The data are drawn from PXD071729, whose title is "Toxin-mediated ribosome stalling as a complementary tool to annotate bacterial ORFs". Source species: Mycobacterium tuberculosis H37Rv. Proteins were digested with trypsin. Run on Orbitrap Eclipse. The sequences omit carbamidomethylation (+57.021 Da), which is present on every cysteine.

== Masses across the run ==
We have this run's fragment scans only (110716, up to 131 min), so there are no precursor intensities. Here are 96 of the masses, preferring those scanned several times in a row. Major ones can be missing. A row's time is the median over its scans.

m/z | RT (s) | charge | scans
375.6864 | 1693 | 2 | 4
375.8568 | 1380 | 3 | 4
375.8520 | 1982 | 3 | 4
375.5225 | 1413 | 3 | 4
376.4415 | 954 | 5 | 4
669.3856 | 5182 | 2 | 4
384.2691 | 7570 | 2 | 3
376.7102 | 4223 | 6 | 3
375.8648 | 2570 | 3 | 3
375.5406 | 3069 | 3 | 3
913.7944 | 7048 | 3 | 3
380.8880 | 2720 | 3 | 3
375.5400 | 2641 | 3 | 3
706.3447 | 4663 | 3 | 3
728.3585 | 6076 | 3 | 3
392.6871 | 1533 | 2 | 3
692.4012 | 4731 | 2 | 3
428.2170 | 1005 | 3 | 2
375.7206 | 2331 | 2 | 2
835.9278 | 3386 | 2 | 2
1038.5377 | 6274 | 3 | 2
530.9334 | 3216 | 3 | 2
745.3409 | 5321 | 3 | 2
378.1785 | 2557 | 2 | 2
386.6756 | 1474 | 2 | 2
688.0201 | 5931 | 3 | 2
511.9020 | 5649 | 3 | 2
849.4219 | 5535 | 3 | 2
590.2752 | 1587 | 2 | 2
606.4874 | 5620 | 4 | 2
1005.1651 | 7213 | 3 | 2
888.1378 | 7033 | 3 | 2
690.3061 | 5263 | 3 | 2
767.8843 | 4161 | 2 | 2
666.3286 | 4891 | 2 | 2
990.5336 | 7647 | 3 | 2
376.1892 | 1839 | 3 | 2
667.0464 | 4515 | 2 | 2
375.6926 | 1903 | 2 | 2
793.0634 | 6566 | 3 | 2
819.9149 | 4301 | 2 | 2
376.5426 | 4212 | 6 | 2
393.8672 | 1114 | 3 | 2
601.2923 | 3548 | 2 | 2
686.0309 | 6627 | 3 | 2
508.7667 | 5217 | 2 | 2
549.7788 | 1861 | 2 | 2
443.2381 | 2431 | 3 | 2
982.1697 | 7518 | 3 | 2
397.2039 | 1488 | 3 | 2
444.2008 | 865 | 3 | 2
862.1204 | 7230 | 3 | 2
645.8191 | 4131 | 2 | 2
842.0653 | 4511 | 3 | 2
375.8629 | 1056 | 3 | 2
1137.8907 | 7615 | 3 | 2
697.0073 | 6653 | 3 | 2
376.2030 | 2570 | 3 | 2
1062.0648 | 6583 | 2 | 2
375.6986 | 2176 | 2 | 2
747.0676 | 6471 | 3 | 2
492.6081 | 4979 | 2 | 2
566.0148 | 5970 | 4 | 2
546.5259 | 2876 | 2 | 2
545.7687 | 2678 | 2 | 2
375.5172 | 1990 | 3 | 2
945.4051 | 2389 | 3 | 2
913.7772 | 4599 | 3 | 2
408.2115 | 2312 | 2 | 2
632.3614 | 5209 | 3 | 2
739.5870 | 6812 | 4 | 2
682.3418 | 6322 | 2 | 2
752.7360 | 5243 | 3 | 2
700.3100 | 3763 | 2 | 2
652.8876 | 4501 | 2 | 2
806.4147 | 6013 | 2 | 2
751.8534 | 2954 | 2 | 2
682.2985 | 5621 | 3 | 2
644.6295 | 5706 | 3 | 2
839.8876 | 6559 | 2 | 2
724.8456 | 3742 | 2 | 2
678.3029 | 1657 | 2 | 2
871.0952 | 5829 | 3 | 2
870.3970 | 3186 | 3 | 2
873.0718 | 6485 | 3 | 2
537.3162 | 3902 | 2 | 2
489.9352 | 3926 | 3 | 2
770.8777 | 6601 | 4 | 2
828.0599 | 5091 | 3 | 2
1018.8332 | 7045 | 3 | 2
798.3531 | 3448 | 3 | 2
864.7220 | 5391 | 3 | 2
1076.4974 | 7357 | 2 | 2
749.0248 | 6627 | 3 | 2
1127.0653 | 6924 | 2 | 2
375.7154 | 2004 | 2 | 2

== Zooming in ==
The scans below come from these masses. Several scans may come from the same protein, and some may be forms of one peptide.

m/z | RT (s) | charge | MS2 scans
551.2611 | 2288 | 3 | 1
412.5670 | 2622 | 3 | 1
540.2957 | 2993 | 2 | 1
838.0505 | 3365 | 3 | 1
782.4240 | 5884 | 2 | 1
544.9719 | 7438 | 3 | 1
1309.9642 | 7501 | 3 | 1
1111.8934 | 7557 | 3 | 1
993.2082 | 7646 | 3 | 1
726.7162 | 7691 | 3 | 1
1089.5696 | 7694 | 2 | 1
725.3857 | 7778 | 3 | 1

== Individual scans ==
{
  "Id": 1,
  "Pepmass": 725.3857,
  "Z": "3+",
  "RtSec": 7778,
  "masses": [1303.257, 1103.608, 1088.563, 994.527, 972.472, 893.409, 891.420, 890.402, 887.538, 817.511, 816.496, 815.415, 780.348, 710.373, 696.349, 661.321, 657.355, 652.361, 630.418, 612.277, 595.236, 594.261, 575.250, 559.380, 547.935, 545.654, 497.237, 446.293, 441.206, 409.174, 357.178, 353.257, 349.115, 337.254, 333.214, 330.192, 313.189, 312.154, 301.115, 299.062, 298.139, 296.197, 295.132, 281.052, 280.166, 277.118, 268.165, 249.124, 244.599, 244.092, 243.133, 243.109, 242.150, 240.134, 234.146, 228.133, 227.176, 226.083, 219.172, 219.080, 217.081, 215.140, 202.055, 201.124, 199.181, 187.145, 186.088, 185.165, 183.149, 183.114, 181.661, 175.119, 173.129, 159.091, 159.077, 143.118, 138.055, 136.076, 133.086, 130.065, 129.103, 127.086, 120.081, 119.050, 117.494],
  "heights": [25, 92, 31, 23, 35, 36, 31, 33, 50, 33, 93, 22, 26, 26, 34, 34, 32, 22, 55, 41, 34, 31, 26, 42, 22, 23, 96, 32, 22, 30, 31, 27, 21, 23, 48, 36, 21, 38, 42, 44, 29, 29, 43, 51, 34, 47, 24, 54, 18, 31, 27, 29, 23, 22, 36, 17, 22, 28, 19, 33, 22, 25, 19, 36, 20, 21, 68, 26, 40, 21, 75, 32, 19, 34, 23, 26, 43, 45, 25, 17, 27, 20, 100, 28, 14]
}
Peptide matches:
1. FEPLGIDEAVSEAWALLVSK [99%]
Source protein: Ribonuclease VapC4 (vapC4, O07783)
Peak annotations: y(2) +SK 234.146, y(3) +V 333.214, y(4) +L 446.293, y(5) +L 559.380, y(6) +A 630.418, y(7) +W 816.496, y(8) +A 887.538, y(10) +SE 1103.608, b(2) +FE 277.118, b(6) 657.355, b(9) +DEA 972.472, y(1)-18 129.103, y(4)-17^2+ 215.140, a(2) 249.124, int(PLG) 268.165, imm F 120.081, imm W 159.091

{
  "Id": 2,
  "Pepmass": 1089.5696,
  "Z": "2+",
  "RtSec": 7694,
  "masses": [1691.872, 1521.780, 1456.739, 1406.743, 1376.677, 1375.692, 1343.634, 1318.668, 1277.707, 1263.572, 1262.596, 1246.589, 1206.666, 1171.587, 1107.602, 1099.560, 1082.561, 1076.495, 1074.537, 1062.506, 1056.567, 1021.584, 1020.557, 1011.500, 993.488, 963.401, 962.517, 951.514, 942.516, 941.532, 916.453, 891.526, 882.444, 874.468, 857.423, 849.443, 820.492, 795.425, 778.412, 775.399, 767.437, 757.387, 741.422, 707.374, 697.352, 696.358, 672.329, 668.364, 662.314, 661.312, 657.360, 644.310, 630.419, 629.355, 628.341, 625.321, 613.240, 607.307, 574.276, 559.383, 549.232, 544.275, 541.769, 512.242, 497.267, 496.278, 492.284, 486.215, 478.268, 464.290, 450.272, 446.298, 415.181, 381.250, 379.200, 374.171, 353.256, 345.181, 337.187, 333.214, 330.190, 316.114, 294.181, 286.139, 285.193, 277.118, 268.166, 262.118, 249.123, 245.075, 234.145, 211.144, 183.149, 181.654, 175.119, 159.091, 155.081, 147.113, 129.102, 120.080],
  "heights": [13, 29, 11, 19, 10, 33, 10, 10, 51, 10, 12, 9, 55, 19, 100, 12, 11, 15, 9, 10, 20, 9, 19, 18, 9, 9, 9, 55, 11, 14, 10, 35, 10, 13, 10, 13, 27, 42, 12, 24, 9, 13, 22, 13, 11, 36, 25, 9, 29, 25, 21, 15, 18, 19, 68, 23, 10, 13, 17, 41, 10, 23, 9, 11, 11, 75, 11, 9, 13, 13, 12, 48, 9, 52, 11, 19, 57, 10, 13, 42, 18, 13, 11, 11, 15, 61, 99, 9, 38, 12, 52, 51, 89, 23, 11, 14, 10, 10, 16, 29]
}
Relative to scan 1, this peptide measures about 3.99 Da heavier. The peaks in common include that scan's b(2), b(6), y(2), y(3), y(4), y(5) and y(6). Shifted by that mass: scan 1's y(7) to 820.492, y(8) to 891.526, y(10) to 1107.602.
Peptide matches:
1. FEPLGIDEAVSEAW[+3.9949]ALLVSK [90%]
Source protein: Ribonuclease VapC4 (vapC4, O07783)
Peak annotations: y(1) +K 147.113, y(2) +S 234.145, y(3) +V 333.214, y(4) +L 446.298, y(5) +L 559.383, y(6) +A 630.419, y(7) +W[+3.9949] 820.492, y(8) +A 891.526, y(10) +SE 1107.602, y(11) +V 1206.666, y(12) +A 1277.707, y(13) +E 1406.743, y(14) +D 1521.780, y(16) +GI 1691.872, y(18)^2+ +PL 951.514, b(2) +FE 277.118, b(3) +P 374.171, b(5) +LG 544.275, b(6) +I 657.360, y(1)-18 129.102, y(18)-18^2+ 942.516, a(2) 249.123, int(PLG) 268.166, int(GID) 286.139, int(DEA) 316.114, int(PLGI) 381.250, int(GIDE) 415.181, int(PLGID) 496.278, int(PLGIDE) 625.321, imm F 120.080, imm W 159.091

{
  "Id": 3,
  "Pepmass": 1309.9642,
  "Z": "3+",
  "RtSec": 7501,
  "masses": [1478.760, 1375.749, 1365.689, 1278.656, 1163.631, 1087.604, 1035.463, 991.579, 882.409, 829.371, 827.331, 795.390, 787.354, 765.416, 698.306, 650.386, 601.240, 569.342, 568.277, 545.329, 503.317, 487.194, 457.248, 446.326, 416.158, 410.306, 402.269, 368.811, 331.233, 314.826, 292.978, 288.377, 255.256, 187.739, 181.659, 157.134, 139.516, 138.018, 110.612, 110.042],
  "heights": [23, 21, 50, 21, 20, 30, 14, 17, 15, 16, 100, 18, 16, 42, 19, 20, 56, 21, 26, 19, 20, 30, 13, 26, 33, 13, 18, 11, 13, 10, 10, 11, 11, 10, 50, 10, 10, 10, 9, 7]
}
Peptide matches:
1. DYHANPEPPSTGQINATLDELDALSDGDLLDFTALAK [90%]
Source protein: DNA integrity scanning protein DisA (disA, P9WNW5)
Peak annotations: y(3) +LAK 331.233, y(4) +A 402.269, y(5) +T 503.317, y(6) +F 650.386, y(7) +D 765.416, y(9) +LL 991.579, y(11) +GD 1163.631, y(12) +D 1278.656, y(13) +S 1365.689, y(14) +L 1478.760, b(3) +DYH 416.158, b(4) +A 487.194, b(5) +N 601.240, b(7) +PE 827.331

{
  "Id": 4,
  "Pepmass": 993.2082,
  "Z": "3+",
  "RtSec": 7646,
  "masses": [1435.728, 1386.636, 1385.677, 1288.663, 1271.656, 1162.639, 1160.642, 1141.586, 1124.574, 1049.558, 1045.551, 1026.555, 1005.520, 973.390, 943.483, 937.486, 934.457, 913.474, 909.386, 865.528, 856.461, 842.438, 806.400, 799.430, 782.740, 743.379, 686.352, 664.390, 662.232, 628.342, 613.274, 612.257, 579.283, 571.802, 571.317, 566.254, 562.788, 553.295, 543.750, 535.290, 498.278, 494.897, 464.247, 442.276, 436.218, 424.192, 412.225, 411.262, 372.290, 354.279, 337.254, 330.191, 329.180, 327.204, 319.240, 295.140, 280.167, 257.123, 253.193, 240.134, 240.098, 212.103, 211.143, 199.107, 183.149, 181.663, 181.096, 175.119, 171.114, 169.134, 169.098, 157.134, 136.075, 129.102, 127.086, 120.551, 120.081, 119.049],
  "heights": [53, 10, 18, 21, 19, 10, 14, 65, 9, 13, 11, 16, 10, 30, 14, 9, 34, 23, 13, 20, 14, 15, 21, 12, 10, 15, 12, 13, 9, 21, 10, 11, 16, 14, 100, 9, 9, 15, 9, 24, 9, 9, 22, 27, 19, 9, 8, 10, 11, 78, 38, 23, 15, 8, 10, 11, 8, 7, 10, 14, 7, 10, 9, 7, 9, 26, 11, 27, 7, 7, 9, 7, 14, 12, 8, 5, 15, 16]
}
Peptide matches:
1. ASVALELLTGPSLLILDEPTSGLDPALDR via the M+1 peak [90%]
Source protein: ABC transporter ATP-binding/permease protein Rv1747 (Rv1747, O65934)
Peak annotations: y(1) +R 175.119, y(6) 686.352, y(7) +L 799.430, y(8) +G 856.461, y(9) +S 943.483, y(11) +PT 1141.586, y(13) +DE 1385.677, y(15)^2+ +IL 806.400, b(4) 329.180, b(6) +LE 571.317, y(11)-17 1124.574, y(11)-17^2+ 562.788, b(3)-18 240.134, b(6)-18 553.295, int(PSLL) 411.262

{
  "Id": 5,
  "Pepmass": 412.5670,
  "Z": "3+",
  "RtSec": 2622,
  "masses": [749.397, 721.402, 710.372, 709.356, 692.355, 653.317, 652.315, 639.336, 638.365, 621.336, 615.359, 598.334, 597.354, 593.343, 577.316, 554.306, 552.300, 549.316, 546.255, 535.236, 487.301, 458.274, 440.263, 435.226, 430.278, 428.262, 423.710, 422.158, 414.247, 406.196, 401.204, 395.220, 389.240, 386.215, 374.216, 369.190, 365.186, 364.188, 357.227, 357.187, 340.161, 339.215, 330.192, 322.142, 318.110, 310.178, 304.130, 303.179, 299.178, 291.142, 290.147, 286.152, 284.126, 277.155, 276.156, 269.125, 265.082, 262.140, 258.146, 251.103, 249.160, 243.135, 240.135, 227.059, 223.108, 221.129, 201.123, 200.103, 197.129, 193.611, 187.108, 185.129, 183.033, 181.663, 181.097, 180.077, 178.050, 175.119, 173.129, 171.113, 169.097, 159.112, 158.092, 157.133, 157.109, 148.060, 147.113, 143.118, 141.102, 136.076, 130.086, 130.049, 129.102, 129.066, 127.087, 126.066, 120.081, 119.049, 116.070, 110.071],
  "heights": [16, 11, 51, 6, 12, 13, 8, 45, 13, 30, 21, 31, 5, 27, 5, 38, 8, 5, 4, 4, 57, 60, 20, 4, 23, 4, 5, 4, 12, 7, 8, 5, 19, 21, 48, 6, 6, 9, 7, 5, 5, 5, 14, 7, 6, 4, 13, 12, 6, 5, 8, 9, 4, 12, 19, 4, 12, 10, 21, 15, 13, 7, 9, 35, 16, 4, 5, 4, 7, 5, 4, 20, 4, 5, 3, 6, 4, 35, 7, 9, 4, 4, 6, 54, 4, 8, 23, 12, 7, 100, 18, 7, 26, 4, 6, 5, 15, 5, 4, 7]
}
Peptide matches:
1. RLSTYQLAQR [99%]
Source protein: Ribonuclease VapC4 (vapC4, O07783)
Peak annotations: y(1) +R 175.119, y(2) +Q 303.179, y(3) +A 374.216, y(4) +L 487.301, y(5) +Q 615.359, b(3) +RLS 357.227, b(4) +T 458.274, b(5) +Y 621.336, b(6) +Q 749.397, y(1)-18 157.109, y(1)-17 158.092, y(2)-17 286.152, y(3)-17 357.187, y(5)-17 598.334, b(2)-17^2+ 127.087, b(3)-18 339.215, b(4)-18 440.263, b(4)-17^2+ 221.129, a(4) 430.278, a(5) 593.343, a(6) 721.402, imm Y 136.076

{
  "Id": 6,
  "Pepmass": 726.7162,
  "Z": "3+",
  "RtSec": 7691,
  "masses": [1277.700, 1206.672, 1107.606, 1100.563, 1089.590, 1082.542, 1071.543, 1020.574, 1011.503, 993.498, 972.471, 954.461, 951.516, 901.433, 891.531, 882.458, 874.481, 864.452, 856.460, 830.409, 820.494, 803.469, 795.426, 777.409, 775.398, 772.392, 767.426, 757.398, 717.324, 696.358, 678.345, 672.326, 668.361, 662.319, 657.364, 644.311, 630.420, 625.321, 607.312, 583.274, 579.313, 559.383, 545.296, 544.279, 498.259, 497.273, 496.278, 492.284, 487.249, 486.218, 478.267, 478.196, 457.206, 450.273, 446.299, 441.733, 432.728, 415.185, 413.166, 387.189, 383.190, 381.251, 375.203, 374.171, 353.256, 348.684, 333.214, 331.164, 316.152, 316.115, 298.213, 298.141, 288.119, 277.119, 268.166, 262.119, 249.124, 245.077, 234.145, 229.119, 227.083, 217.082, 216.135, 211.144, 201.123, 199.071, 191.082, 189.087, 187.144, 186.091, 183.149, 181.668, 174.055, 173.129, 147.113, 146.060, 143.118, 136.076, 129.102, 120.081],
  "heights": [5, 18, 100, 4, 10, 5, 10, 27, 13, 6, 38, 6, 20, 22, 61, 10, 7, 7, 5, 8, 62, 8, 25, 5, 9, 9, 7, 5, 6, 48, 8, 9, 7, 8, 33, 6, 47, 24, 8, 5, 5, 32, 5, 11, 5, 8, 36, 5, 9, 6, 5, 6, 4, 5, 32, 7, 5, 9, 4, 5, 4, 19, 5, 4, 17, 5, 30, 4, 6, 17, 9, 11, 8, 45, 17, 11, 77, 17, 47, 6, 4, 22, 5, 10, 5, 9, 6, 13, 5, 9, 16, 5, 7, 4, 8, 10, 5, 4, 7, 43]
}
Same neutral mass as scan 2, in a different charge state and at about the same time. The peaks in common include scan 2's y(4), y(5), y(6), y(7), y(8), y(10), y(11) and y(18)^2+.
Peptide matches:
1. FEPLGIDEAVSEAW[+3.9949]ALLVSK [90%]
Source protein: Ribonuclease VapC4 (vapC4, O07783)
Peak annotations: y(1) +K 147.113, y(2) +S 234.145, y(3) +V 333.214, y(4) +L 446.299, y(5) +L 559.383, y(6) +A 630.420, y(7) +W[+3.9949] 820.494, y(8) +A 891.531, y(9) +E 1020.574, y(10) +S 1107.606, y(11) +V 1206.672, y(18)^2+ 951.516, b(2) +FE 277.119, b(3) +P 374.171, b(5) +LG 544.279, b(6) +I 657.364, b(7) +D 772.392, b(8) +E 901.433, b(9) +A 972.471, b(10) +V 1071.543, y(1)-18 129.102, y(2)-18 216.135, y(7)-17 803.469, y(10)-18 1089.590, y(10)-18^2+ 545.296, b(9)-18 954.461, a(2) 249.124, int(PL-28) 183.149, int(SE-28) 189.087, int(SE-18) 199.071, int(ID-28) 201.123, int(PL) 211.144, int(SE) 217.082, int(ID) 229.119, int(DE) 245.077, int(AW[+3.9949]) 262.119, int(PLG) 268.166, int(SEA) 288.119, int(VSE-18) 298.141, int(ALL) 298.213, int(DEA) 316.115, int(VSE) 316.152, int(W[+3.9949]AL) 375.203, int(PLGI) 381.251, int(EAVS) 387.189, int(GIDE) 415.185, int(SEAW[+3.9949]) 478.196, int(PLGID) 496.278, int(PLGIDE) 625.321, imm F 120.081

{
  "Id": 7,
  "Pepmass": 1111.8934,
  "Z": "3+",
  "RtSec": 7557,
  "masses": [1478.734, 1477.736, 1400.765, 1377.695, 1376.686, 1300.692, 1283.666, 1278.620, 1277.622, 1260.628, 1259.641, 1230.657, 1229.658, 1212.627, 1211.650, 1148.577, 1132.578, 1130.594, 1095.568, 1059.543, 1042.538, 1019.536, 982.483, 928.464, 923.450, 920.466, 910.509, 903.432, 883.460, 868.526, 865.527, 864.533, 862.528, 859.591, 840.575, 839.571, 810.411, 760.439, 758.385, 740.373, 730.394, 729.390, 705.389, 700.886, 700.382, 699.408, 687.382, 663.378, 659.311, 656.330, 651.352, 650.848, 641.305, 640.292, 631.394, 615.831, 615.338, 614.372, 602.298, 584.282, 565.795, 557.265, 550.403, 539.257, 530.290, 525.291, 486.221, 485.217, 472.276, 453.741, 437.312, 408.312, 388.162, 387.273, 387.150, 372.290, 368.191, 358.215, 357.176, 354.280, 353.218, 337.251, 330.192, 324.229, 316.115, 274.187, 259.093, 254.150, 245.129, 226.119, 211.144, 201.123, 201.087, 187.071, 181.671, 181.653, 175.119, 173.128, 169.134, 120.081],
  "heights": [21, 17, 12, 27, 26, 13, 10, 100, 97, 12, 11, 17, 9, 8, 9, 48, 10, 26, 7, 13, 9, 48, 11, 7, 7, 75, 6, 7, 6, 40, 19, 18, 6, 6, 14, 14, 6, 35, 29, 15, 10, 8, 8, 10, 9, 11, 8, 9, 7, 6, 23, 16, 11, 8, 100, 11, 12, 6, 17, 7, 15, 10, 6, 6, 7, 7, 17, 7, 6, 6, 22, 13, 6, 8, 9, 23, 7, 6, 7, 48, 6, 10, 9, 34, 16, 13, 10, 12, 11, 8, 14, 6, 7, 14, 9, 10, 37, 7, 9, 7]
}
Peptide matches:
1. SFGGGPVGVSTLAVAVGEEAATVEEVCEPFLVR [99%]
Source protein: Holliday junction branch migration complex subunit RuvB (ruvB, P9WGW1)
Peak annotations: y(1) +R 175.119, y(2) +V 274.187, y(3) +L 387.273, y(5) +PF 631.394, y(6) +E 760.439, y(7) +C 920.466, y(8) +V 1019.536, y(9) +E 1148.577, y(10) +E 1277.622, y(11) +V 1376.686, y(12) +T 1477.736, y(14)^2+ +AA 810.411, b(7) 602.298, b(8) +G 659.311, b(9) +V 758.385, b(12) +STL 1059.543, b(13) +A 1130.594, b(14) +V 1229.658, b(15) +A 1300.692, y(5)-17 614.372, y(7)-17 903.432, y(9)-18^2+ 565.795, b(5)-18 388.162, b(6)-18 485.217, b(7)-18 584.282, b(8)-18 641.305, b(9)-18 740.373, b(11)-18 928.464, b(14)-18 1211.650, a(9) 730.394, int(TV-28) 173.128, int(GE) 187.071, int(EA) 201.087, int(TV) 201.123, int(PF) 245.129, int(GPV) 254.150, int(EE) 259.093, int(GEE) 316.115, int(PVGV) 353.218, int(AVGE) 357.176, int(PFL) 358.215, int(GEEA) 387.150, imm F 120.081, y(10) isotope 1278.620, y(11) isotope 1377.695, y(12) isotope 1478.734

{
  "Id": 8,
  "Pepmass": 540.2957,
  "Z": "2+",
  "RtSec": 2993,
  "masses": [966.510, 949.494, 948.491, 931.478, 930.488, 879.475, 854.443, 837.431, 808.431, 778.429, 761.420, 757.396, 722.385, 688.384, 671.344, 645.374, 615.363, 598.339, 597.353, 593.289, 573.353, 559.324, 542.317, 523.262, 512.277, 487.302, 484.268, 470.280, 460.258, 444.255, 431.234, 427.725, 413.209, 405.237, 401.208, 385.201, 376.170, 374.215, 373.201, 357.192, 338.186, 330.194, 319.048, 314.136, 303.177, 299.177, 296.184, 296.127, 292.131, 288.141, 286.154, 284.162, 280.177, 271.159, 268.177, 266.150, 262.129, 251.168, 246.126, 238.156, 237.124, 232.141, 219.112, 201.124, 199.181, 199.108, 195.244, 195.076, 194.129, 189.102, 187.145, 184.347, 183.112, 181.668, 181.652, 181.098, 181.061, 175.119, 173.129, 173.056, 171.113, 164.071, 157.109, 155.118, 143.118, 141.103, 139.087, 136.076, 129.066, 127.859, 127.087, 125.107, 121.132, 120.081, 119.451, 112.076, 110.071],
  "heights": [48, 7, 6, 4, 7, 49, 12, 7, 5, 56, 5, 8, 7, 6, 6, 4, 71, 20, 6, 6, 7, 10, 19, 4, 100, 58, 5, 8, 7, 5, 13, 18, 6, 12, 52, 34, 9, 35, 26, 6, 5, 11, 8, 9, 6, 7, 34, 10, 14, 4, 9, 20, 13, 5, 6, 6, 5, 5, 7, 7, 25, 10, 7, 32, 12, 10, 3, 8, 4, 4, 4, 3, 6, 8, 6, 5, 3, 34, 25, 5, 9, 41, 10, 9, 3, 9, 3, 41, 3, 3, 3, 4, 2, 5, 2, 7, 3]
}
Relative to scan 5, this peptide measures about 156.10 Da lighter. Shared peaks include scan 5's y(1), y(2), y(3), y(4) and y(5). Shifted by that mass: scan 5's b(3) to 201.124 (b(2) here), b(6) to 593.289 (b(5) here).
Peptide matches:
1. LSTYQLAQR [99%]
Source protein: Ribonuclease VapC4 (vapC4, O07783)
Peak annotations: y(1) +R 175.119, y(2) +Q 303.177, y(3) +A 374.215, y(4) +L 487.302, y(5) +Q 615.363, y(6) +Y 778.429, y(7) +T 879.475, y(8) +S 966.510, b(2) +LS 201.124, b(5) +TYQ 593.289, y(1)-18 157.109, y(2)-17 286.154, y(3)-17 357.192, y(4)-17 470.280, y(5)-17 598.339, y(7)-18^2+ 431.234, y(8)-18 948.491, b(2)-18 183.112, b(3)-18 284.162, a(2) 173.129, int(YQ) 292.131, imm Y 136.076

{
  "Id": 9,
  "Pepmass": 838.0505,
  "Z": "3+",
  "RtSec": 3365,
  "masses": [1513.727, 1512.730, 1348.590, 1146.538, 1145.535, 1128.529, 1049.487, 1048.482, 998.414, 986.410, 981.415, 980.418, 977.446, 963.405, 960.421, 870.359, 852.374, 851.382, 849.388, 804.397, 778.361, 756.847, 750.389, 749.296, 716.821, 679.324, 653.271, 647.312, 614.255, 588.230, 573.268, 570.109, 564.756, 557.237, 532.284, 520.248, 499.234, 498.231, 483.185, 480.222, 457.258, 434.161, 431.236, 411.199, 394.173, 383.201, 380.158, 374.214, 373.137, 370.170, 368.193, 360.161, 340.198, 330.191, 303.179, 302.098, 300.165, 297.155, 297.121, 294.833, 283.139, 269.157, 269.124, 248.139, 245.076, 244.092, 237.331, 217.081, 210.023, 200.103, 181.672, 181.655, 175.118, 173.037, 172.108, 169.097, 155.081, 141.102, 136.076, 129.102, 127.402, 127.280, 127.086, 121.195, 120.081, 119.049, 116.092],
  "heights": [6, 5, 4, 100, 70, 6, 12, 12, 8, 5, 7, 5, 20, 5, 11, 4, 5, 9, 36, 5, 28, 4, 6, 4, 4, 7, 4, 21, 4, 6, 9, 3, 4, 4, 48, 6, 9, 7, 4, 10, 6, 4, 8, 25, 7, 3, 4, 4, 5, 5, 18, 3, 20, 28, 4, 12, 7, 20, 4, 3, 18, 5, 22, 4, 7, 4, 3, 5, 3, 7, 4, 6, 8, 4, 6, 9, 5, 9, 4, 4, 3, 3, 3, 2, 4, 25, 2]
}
Peptide matches: none found

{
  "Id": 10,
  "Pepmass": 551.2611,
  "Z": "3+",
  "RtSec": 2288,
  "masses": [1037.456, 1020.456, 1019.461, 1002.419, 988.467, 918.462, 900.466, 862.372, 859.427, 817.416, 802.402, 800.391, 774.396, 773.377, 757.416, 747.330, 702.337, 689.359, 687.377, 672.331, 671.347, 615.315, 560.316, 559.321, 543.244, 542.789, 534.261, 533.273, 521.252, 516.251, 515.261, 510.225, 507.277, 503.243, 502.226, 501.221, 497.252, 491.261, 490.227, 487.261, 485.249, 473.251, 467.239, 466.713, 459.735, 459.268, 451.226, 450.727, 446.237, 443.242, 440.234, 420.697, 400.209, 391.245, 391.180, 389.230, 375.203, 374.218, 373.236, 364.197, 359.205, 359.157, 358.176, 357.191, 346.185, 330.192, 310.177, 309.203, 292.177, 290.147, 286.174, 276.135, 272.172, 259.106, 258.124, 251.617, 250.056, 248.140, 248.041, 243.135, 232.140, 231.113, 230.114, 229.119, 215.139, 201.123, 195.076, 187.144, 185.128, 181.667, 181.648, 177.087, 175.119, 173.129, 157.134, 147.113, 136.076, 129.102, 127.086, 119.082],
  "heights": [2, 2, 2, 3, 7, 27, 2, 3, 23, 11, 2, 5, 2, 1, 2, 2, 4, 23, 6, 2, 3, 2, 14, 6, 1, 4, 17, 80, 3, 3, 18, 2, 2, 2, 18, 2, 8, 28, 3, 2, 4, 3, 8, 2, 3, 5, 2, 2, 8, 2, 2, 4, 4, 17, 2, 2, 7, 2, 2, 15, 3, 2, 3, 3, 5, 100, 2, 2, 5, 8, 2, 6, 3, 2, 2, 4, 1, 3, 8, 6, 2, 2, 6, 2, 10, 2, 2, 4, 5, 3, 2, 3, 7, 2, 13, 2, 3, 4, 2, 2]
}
Peptide matches:
1. QAAHPTTGDASLPDDR [90%]
Source protein: Uncharacterized protein Rv0953c (Rv0953c, P9WKN5)
Peak annotations: y(1) +R 175.119, y(2) +D 290.147, y(4) +PD 502.226, y(4)^2+ 251.617, y(5) +L 615.315, y(6) +S 702.337, y(7) +A 773.377, b(11) 1037.456, b(4)-17 391.180, b(8)-17 747.330, b(9)-17 862.372, b(10)-18^2+ 466.713, b(11)-18 1019.461, b(11)-17 1020.456, b(11)-18^2+ 510.225
Likely also present: AITQETINGR, charge 2, m/z 551.80; its peaks: b(2) 185.128, y(2) 232.140, b(3) 286.174, y(3) 346.185, y(4) 459.268, y(5) 560.316, y(6) 689.359, y(7) 817.416, y(8) 918.462

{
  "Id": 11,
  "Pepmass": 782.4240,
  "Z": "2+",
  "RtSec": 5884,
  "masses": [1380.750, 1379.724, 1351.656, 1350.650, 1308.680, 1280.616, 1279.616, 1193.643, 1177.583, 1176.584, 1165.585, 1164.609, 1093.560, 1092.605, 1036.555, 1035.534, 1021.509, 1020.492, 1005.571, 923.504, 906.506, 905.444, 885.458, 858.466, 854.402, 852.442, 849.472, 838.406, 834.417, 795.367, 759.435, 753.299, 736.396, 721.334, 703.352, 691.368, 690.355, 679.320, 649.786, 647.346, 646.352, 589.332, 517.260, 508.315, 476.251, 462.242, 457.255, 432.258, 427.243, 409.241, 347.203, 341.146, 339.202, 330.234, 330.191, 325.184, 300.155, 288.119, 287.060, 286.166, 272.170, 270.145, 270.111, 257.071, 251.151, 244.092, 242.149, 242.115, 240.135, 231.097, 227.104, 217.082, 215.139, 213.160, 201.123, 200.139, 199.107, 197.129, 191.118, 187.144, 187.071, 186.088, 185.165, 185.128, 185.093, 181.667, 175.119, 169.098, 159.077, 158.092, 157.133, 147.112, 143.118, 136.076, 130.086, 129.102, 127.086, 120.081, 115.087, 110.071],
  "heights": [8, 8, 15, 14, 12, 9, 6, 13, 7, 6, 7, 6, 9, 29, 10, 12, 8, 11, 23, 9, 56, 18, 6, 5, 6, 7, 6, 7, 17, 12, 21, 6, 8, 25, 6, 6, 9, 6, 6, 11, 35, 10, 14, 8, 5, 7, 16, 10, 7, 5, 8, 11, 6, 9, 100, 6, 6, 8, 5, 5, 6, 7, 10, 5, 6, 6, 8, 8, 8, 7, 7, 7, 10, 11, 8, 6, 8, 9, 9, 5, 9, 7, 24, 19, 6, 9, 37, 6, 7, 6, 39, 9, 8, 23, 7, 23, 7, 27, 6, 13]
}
Peptide matches:
1. ALADTSVFIGIEATR [99%]
Source protein: Ribonuclease VapC4 (vapC4, O07783)
Peak annotations: y(1) +R 175.119, y(3) +AT 347.203, y(4) +E 476.251, y(5) +I 589.332, y(6) +G 646.352, y(7) +I 759.435, y(8) +F 906.506, y(9) +V 1005.571, y(10) +S 1092.605, y(11) +T 1193.643, y(12) +D 1308.680, y(13) +A 1379.724, y(13)^2+ 690.355, b(2) +AL 185.128, y(1)-17 158.092, a(2) 157.133, int(ADT-18) 270.111, int(ADT) 288.119, int(LAD) 300.155, imm F 120.081

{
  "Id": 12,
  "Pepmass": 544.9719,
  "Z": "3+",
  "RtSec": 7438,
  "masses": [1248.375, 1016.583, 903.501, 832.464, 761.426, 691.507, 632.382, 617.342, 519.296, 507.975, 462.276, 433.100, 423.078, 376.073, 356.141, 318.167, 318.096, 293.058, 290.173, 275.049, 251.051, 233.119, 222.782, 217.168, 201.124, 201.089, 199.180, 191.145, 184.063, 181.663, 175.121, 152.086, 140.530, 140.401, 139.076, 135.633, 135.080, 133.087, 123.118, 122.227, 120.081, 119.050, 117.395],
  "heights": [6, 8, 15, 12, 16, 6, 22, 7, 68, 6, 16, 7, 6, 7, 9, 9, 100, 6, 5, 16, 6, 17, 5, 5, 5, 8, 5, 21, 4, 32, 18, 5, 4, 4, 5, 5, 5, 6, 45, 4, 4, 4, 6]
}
Peptide matches:
1. TSLAMIIAAELGSSLR [99%]
Source protein: Holliday junction branch migration complex subunit RuvB (ruvB, P9WGW1)
Peak annotations: y(1) +R 175.121, y(4) +SSL 462.276, y(5) +G 519.296, y(6) +L 632.382, y(7) +E 761.426, y(8) +A 832.464, y(9) +A 903.501, y(10) +I 1016.583, b(6) 617.342

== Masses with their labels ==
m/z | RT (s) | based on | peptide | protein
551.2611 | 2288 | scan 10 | QAAHPTTGDASLPDDR | Rv0953c
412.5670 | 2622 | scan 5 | RLSTYQLAQR | vapC4
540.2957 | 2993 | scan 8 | LSTYQLAQR | vapC4
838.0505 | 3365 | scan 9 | unassigned | -
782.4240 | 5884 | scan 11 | ALADTSVFIGIEATR | vapC4
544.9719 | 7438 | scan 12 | TSLAMIIAAELGSSLR | ruvB
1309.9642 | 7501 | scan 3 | DYHANPEPPSTGQINATLDELDALSDGDLLDFTALAK | disA
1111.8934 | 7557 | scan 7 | SFGGGPVGVSTLAVAVGEEAATVEEVCEPFLVR | ruvB
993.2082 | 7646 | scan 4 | ASVALELLTGPSLLILDEPTSGLDPALDR via the M+1 peak | Rv1747
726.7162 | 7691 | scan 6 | FEPLGIDEAVSEAW[+3.9949]ALLVSK | vapC4
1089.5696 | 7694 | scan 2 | FEPLGIDEAVSEAW[+3.9949]ALLVSK | vapC4
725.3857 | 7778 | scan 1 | FEPLGIDEAVSEAWALLVSK | vapC4

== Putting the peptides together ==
- Scans 1, 2, 5, 6, 8 and 11: 4 peptides of Ribonuclease VapC4 (vapC4, O07783). These scans cover residues 6-20 and 57-86 of its 130 residues.
- Scans 7 and 12: 2 peptides of Holliday junction branch migration complex subunit RuvB (ruvB, P9WGW1). These scans cover residues 70-85 and 276-308 of its 344 residues.